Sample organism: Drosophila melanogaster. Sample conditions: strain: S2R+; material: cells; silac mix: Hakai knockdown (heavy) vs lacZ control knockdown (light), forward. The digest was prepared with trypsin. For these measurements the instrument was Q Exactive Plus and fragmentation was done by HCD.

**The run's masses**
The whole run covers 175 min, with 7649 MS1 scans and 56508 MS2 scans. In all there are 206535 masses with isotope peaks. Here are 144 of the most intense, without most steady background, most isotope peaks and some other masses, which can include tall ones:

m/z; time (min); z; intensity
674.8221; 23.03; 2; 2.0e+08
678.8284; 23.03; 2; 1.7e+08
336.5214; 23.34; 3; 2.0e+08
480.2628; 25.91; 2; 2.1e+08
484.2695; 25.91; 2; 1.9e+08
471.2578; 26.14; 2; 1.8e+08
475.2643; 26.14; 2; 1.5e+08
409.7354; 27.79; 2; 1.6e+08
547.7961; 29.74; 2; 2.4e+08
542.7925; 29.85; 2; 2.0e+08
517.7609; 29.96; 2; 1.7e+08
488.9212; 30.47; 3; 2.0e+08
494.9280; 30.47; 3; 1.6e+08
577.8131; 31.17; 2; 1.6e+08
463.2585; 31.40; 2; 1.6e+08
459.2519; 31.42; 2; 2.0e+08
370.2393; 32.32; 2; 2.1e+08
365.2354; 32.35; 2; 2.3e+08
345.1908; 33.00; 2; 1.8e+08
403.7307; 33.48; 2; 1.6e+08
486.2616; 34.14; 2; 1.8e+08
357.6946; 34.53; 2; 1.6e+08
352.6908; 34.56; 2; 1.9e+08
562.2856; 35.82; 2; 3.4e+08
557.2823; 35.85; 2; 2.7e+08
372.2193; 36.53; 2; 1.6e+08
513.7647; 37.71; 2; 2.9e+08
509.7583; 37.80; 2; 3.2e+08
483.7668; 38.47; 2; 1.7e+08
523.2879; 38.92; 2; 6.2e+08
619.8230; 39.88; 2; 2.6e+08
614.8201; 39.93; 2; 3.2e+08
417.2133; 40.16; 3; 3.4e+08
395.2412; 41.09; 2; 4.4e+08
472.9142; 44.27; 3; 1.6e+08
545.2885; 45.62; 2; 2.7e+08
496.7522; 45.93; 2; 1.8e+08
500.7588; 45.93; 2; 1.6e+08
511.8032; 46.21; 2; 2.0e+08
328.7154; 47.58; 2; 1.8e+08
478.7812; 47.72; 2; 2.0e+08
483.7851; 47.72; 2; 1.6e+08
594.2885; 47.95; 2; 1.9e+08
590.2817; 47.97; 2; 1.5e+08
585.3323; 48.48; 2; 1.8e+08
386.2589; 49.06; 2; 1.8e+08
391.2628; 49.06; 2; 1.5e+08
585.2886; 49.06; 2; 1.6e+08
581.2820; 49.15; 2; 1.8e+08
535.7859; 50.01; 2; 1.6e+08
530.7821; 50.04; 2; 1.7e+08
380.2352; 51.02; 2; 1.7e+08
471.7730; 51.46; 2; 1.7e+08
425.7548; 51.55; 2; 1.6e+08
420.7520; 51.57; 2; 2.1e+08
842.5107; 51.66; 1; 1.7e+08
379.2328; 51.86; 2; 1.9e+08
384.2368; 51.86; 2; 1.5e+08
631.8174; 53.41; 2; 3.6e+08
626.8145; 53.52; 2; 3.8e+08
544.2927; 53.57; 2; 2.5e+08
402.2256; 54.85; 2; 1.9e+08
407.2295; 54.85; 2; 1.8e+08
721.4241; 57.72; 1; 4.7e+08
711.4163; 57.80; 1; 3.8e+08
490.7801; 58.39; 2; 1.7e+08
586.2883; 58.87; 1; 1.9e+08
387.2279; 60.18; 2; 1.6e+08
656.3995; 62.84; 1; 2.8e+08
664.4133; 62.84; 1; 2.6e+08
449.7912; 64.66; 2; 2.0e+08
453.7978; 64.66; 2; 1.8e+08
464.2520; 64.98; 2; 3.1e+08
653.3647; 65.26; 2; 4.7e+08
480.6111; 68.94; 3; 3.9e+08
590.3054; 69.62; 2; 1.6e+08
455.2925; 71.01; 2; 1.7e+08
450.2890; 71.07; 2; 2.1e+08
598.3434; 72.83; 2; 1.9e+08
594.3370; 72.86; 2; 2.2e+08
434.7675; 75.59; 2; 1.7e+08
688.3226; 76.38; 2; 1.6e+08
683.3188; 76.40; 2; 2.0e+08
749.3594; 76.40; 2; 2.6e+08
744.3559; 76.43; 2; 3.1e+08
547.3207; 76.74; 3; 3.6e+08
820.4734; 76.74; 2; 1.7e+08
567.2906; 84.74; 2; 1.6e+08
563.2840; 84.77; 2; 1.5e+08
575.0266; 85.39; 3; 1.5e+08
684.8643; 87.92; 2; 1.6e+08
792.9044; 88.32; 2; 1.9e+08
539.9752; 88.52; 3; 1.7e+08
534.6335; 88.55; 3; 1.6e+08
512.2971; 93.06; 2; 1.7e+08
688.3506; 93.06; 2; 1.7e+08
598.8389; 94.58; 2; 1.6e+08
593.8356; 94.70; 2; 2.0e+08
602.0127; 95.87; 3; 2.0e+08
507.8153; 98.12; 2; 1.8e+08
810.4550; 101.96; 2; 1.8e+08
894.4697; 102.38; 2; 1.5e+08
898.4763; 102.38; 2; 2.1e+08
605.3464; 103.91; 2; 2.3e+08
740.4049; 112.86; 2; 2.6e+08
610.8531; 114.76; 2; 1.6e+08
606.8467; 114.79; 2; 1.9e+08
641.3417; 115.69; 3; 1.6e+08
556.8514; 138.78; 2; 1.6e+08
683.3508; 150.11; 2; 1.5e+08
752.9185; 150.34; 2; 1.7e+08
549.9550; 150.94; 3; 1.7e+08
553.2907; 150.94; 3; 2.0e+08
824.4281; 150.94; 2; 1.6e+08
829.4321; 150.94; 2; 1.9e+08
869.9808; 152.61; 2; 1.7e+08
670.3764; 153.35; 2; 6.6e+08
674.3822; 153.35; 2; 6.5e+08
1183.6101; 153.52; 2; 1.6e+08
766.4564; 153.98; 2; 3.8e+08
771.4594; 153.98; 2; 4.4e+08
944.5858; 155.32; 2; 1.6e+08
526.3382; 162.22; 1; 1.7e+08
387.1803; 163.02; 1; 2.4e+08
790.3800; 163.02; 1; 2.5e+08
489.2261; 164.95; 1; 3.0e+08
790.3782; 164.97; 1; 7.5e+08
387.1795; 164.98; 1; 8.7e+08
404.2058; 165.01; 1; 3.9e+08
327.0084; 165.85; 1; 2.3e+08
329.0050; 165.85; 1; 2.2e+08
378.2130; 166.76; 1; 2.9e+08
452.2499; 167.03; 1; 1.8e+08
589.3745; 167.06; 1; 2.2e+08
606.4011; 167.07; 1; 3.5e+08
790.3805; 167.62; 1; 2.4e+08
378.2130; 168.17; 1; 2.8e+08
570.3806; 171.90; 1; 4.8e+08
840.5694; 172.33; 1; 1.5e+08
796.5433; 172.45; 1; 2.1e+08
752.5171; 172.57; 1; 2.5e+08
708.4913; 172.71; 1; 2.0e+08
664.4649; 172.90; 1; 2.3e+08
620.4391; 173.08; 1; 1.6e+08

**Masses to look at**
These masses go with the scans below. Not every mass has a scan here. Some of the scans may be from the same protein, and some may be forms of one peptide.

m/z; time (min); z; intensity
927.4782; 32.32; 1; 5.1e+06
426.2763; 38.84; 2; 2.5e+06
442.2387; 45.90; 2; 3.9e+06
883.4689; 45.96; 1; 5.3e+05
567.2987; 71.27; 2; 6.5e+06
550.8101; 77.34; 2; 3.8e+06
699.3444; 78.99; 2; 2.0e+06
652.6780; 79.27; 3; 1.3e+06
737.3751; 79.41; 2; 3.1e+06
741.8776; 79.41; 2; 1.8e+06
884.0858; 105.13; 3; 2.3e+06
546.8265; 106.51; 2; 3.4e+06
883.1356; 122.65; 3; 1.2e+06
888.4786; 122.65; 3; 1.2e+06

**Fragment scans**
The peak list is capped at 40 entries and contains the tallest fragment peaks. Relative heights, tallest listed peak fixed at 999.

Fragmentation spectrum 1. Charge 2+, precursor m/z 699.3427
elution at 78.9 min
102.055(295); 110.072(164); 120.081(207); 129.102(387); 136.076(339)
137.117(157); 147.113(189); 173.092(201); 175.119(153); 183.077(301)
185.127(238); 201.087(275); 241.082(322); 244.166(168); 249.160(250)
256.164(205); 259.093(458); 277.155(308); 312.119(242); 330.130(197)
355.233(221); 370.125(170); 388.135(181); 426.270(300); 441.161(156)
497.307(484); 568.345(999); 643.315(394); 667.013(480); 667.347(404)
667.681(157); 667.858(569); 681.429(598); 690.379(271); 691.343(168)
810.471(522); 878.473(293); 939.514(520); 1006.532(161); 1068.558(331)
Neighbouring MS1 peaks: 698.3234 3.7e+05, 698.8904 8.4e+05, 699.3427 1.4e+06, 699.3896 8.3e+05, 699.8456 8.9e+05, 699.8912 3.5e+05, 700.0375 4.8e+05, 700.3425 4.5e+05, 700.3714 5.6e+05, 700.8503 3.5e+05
Match: EAEEEEIAAAVAR(+10), 99%
Identified fragments:
* 102.055 = a1
* 173.092 = a2
* 183.077 = b2-H2O
* 185.127 = y1
* 201.087 = b2
* 241.082 = int. EE-H2O
* 256.164 = y2
* 259.093 = int. EE
* 312.119 = b3-H2O
* 330.130 = b3
* 355.233 = y3
* 370.125 = int. EEE-H2O
* 388.135 = int. EEE
* 426.270 = y4
* 441.161 = b4-H2O
* 497.307 = y5
* 568.345 = y6
* 681.429 = y7
* 810.471 = y8
* 939.514 = y9
* 1068.558 = y10

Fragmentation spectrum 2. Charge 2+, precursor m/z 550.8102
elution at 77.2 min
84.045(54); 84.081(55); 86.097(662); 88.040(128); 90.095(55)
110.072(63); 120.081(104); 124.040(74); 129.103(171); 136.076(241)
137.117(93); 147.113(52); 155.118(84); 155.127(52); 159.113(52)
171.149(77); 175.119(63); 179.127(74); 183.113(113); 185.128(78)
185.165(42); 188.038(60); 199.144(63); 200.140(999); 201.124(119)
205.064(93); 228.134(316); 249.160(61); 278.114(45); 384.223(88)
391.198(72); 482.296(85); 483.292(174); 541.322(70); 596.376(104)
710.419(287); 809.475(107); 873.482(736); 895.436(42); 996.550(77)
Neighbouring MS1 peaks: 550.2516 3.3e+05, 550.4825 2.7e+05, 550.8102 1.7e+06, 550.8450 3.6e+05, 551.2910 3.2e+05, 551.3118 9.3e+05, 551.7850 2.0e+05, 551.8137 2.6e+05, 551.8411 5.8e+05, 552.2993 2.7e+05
Match: NIYNLVQAR(+10), 99%
Identified fragments:
* 84.045 = immonium Q-NH3
* 86.097 = immonium L/I
* 136.076 = immonium Y
* 185.128 = y1
* 200.140 = a2
* 228.134 = b2
* 278.114 = int. YN
* 384.223 = y3
* 391.198 = b3
* 483.292 = y4
* 596.376 = y5
* 710.419 = y6
* 873.482 = y7

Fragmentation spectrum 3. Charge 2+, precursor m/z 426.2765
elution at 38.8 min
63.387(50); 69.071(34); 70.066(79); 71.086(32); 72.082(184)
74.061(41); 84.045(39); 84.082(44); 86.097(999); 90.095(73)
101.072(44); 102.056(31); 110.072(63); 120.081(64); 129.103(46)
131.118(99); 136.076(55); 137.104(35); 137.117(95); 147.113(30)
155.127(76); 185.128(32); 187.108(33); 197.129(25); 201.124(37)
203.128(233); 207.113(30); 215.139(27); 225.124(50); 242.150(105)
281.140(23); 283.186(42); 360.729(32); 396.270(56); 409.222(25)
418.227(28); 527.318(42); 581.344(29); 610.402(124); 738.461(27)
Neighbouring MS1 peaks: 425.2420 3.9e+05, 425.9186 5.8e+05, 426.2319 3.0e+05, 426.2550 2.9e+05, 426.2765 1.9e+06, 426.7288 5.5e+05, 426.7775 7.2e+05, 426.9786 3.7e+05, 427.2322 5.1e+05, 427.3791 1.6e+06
Match: IQTIIQK(+8), 99%
Identified fragments:
* 74.061 = immonium T
* 84.045 = immonium Q-NH3
* 86.097 = immonium L/I
* 101.072 = immonium Q
* 137.117 = y1-H2O
* 155.127 = y1
* 197.129 = int. TI-H2O
* 215.139 = int. TI
* 225.124 = b2-NH3
* 242.150 = b2
* 283.186 = y2
* 360.729 = y6-H2O 2+
* 396.270 = y3
* 610.402 = y5
* 738.461 = y6

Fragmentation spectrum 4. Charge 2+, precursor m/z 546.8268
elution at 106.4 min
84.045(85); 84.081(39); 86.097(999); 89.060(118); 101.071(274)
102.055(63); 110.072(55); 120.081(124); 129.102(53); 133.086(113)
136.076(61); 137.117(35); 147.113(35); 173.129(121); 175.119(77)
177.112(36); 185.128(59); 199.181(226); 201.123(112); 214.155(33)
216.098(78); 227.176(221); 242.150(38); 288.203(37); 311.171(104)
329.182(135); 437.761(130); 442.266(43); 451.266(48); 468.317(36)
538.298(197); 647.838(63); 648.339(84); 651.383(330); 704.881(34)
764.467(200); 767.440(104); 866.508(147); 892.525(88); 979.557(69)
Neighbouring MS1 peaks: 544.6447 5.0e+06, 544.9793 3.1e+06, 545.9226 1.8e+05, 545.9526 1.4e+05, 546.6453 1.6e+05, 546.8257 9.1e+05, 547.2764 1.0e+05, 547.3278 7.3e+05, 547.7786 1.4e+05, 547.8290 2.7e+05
Match: LSQILSYLR, 99%
Identified fragments:
* 84.045 = immonium Q-NH3
* 86.097 = immonium L/I
* 101.071 = immonium Q
* 136.076 = immonium Y
* 173.129 = a2
* 175.119 = y1
* 199.181 = int. IL-CO
* 201.123 = b2
* 214.155 = int. QI-CO
* 216.098 = int. SQ
* 227.176 = int. IL
* 242.150 = int. QI
* 288.203 = y2
* 311.171 = b3-H2O
* 329.182 = b3
* 437.761 = y7-H2O 2+
* 442.266 = b4
* 451.266 = y3
* 538.298 = y4
* 651.383 = y5
* 764.467 = y6
* 892.525 = y7
* 979.557 = y8

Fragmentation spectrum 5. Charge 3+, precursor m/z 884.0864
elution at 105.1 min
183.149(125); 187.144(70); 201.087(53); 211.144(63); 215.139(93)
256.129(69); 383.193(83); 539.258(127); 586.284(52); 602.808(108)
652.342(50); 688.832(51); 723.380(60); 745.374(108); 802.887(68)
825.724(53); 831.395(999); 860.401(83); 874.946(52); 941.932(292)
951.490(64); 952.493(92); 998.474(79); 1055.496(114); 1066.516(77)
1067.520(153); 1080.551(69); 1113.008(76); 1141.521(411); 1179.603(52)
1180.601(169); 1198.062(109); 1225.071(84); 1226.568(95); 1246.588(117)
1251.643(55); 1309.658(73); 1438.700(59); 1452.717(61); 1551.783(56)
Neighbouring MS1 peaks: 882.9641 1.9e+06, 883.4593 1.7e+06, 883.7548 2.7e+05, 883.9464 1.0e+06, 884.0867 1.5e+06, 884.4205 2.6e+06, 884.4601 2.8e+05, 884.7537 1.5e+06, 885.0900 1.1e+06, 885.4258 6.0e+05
Match: SAPLGDNIYDDIGDYQPSATRPER, 99%
Identified fragments:
* 256.129 = b3
* 383.193 = int. PLGD
* 602.808 = y10 2+
* 688.832 = y12 2+
* 745.374 = y13 2+
* 802.887 = y14 2+
* 831.395 = y22 3+
* 860.401 = y15 2+
* 941.932 = y16 2+
* 998.474 = y17 2+
* 1055.496 = y18 2+
* 1113.008 = y19 2+
* 1141.521 = y20 2+
* 1198.062 = y21 2+
* 1246.588 = y22 2+

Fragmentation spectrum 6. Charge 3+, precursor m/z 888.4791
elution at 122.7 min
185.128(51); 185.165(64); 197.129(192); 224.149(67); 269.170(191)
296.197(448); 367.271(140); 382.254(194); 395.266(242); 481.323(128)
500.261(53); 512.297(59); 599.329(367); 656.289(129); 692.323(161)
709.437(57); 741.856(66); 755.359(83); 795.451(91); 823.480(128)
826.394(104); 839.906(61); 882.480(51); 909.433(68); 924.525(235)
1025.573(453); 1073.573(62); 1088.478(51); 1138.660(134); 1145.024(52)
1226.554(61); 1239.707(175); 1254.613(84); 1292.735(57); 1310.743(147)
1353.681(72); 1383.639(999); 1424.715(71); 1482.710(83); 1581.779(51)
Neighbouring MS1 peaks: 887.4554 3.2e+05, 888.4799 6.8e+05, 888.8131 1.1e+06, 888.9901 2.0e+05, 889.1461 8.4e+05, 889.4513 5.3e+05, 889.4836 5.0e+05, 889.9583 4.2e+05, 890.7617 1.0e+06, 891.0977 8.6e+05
Match: SK(+8)FEVPVSQEDVATLTTNDIVINK(+8), 99%
Identified fragments:
* 197.129 = int. VP
* 224.149 = b2
* 269.170 = y2
* 296.197 = int. VPV
* 382.254 = y3
* 481.323 = y4
* 500.261 = b4
* 512.297 = int. K(+8)FEV
* 599.329 = b5
* 656.289 = int. PVSQED
* 709.437 = y6
* 795.451 = b7
* 823.480 = y7
* 882.480 = b8
* 924.525 = y8
* 1025.573 = y9
* 1073.573 = y20-H2O 2+
* 1138.660 = y10
* 1239.707 = y11
* 1254.613 = b11
* 1292.735 = y12-H2O
* 1310.743 = y12
* 1353.681 = b12
* 1424.715 = b13

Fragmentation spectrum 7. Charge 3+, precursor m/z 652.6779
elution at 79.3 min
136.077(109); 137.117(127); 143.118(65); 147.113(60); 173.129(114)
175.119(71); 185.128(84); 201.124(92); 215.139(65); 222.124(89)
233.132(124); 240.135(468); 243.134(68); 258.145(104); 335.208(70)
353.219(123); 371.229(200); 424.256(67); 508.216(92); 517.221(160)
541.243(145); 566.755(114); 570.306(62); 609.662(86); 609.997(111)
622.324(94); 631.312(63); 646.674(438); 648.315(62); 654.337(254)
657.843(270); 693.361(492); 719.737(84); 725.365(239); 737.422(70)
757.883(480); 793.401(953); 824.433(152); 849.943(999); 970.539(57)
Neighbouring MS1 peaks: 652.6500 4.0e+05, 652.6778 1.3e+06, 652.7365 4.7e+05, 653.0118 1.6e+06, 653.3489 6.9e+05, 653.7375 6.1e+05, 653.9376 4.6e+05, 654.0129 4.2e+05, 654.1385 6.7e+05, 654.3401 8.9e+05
Match: EKLAEAAAAAEQLEAERR, 90%
Identified fragments:
* 175.119 = y1
* 185.128 = int. LA
* 215.139 = int. LE-CO
* 222.124 = y3-NH3 2+
* 240.135 = b2-H2O
* 243.134 = int. LE
* 258.145 = b2
* 353.219 = b3-H2O
* 371.229 = b3
* 424.256 = b4-H2O
* 609.662 = y17 3+
* 609.997 = y17 3+ 13C
* 622.324 = y11 2+
* 646.674 = prec-H2O 3+
* 657.843 = y12 2+
* 693.361 = y13 2+
* 757.883 = y14 2+
* 793.401 = y15 2+
* 849.943 = y16 2+

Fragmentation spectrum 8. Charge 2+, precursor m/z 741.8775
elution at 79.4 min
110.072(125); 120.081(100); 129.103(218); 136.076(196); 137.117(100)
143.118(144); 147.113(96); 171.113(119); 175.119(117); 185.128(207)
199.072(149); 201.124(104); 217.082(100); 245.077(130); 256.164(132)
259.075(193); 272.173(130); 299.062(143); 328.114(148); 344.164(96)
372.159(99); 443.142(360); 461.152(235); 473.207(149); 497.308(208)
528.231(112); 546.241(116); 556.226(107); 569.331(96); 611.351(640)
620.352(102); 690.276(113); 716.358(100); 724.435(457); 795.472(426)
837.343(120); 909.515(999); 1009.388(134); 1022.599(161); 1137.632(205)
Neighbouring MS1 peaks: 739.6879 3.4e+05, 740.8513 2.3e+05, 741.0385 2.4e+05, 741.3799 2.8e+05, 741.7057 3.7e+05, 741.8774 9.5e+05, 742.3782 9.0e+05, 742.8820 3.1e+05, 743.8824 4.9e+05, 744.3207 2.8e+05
Match: ESEDINAINGALAR(+10), 99%
Identified fragments:
* 185.128 = y1
* 199.072 = b2-H2O
* 217.082 = b2
* 245.077 = int. ED
* 256.164 = y2
* 328.114 = b3-H2O
* 443.142 = b4-H2O
* 461.152 = b4
* 497.308 = y5
* 556.226 = b5-H2O
* 611.351 = y6
* 724.435 = y7
* 795.472 = y8
* 909.515 = y9
* 1022.599 = y10
* 1137.632 = y11

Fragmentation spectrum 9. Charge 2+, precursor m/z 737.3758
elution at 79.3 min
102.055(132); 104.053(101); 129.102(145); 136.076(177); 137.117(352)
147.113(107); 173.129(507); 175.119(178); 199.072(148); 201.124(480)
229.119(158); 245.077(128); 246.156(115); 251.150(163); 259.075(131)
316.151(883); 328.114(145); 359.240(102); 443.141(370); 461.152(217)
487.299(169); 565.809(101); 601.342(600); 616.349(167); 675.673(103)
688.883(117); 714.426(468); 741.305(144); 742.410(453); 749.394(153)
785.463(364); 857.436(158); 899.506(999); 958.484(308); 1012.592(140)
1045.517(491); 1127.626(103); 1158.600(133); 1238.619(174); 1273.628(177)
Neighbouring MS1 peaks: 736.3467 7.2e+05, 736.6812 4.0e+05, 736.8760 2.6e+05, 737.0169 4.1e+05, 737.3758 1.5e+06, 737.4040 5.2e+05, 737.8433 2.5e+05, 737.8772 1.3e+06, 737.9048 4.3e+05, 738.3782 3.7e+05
Match: ESEDINAINGALAR isolated at M+1, 99%
Identified fragments:
* 102.055 = a1
* 175.119 = y1
* 199.072 = b2-H2O
* 201.124 = int. DI-CO
* 229.119 = int. DI
* 245.077 = int. ED
* 246.156 = y2
* 328.114 = b3-H2O
* 359.240 = y3
* 443.141 = b4-H2O
* 461.152 = b4
* 487.299 = y5
* 601.342 = y6
* 714.426 = y7
* 741.305 = b7-H2O
* 785.463 = y8
* 899.506 = y9
* 1012.592 = y10
* 1127.626 = y11

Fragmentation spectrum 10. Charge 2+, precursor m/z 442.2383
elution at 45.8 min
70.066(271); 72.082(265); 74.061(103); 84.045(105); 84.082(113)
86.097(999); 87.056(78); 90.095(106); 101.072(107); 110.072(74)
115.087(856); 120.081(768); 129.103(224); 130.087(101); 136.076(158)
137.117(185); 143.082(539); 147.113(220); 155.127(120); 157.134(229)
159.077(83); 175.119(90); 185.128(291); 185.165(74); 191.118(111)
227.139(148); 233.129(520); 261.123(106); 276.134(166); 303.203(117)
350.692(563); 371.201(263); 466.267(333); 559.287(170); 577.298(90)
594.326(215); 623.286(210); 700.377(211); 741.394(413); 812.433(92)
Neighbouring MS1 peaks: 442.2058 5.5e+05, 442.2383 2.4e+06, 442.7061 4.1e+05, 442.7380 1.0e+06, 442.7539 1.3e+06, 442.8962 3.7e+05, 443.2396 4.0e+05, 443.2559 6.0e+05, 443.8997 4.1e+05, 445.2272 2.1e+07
Match: AAFQYGVK, 99%
Identified fragments:
* 72.082 = immonium V
* 84.045 = immonium Q-NH3
* 84.082 = immonium K-NH3
* 101.072 = immonium Q
* 115.087 = a2
* 120.081 = immonium F
* 129.103 = y1-H2O
* 130.087 = y1-NH3
* 136.076 = immonium Y
* 143.082 = b2
* 147.113 = y1
* 276.134 = int. FQ
* 303.203 = y3
* 371.201 = y6 2+
* 466.267 = y4
* 577.298 = y5-NH3
* 594.326 = y5
* 741.394 = y6
* 812.433 = y7

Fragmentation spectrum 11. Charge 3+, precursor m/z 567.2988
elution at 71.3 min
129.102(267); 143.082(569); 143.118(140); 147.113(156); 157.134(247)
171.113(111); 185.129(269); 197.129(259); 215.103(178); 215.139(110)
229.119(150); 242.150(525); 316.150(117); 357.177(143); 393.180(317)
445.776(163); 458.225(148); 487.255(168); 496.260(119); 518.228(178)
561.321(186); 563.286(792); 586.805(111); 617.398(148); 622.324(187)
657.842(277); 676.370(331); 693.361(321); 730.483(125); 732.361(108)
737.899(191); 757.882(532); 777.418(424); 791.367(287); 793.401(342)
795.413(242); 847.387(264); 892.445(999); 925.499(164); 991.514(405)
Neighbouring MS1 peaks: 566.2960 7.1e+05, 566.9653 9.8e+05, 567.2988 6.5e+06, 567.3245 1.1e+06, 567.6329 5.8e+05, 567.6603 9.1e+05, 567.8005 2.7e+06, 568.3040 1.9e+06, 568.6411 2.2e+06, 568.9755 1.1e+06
Match: LAEAAAAAEQLEAERR isolated at M+1, 90%
Identified fragments:
* 157.134 = a2
* 185.129 = b2
* 586.805 = y10 2+
* 622.324 = y11 2+
* 657.842 = y12 2+
* 693.361 = y13 2+
* 757.882 = y14 2+
* 793.401 = y15 2+

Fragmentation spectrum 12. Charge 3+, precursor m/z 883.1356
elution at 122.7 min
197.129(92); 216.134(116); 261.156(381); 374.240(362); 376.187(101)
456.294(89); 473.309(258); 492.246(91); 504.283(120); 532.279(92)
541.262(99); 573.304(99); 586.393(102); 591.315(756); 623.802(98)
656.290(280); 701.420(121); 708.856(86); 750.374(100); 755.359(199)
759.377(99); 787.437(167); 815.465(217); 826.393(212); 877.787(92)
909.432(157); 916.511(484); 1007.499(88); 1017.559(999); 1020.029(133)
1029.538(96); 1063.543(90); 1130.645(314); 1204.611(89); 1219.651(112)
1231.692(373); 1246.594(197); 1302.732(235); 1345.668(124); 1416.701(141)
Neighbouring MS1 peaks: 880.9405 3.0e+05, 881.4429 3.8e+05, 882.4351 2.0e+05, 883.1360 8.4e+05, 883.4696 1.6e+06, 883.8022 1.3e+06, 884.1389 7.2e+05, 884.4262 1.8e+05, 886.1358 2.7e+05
Match: SKFEVPVSQEDVATLTTNDIVINK, 99%
Identified fragments:
* 197.129 = int. VP
* 216.134 = b2
* 261.156 = y2
* 374.240 = y3
* 376.187 = int. FEV
* 473.309 = y4
* 492.246 = b4
* 504.283 = int. KFEV
* 541.262 = int. PVSQE
* 573.304 = b5-H2O
* 586.393 = y5
* 591.315 = b5
* 623.802 = b11 2+
* 656.290 = int. PVSQED
* 701.420 = y6
* 708.856 = b13 2+
* 750.374 = b14-H2O 2+
* 759.377 = b14 2+
* 787.437 = b7
* 815.465 = y7
* 916.511 = y8
* 1017.559 = y9
* 1020.029 = y19-H2O 2+
* 1130.645 = y10
* 1231.692 = y11
* 1246.594 = b11
* 1302.732 = y12
* 1345.668 = b12
* 1416.701 = b13

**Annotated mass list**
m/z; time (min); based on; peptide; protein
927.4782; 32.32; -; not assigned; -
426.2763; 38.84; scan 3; IQTIIQK(+8); beag
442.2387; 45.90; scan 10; AAFQYGVK; beag
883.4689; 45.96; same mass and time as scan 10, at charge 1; AAFQYGVK; beag
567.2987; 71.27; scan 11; LAEAAAAAEQLEAERR isolated at M+1; beag
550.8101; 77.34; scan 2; NIYNLVQAR(+10); beag
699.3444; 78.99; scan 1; EAEEEEIAAAVAR(+10); beag
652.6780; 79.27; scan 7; EKLAEAAAAAEQLEAERR; beag
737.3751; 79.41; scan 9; ESEDINAINGALAR isolated at M+1; beag
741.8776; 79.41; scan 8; ESEDINAINGALAR(+10); beag
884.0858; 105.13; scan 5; SAPLGDNIYDDIGDYQPSATRPER; beag
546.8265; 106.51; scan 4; LSQILSYLR; beag
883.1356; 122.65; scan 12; SKFEVPVSQEDVATLTTNDIVINK; beag
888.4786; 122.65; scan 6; SK(+8)FEVPVSQEDVATLTTNDIVINK(+8); beag

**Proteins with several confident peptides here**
- Scans 1, 2, 3, 4, 5, 6, 7, 8, 9, 10, 11 and 12: 10 peptides of Beag (beag, Q9VHH8). These scans cover residues 189-242, 280-312, 362-385, 493-500 and 527-533 of its 557 residues.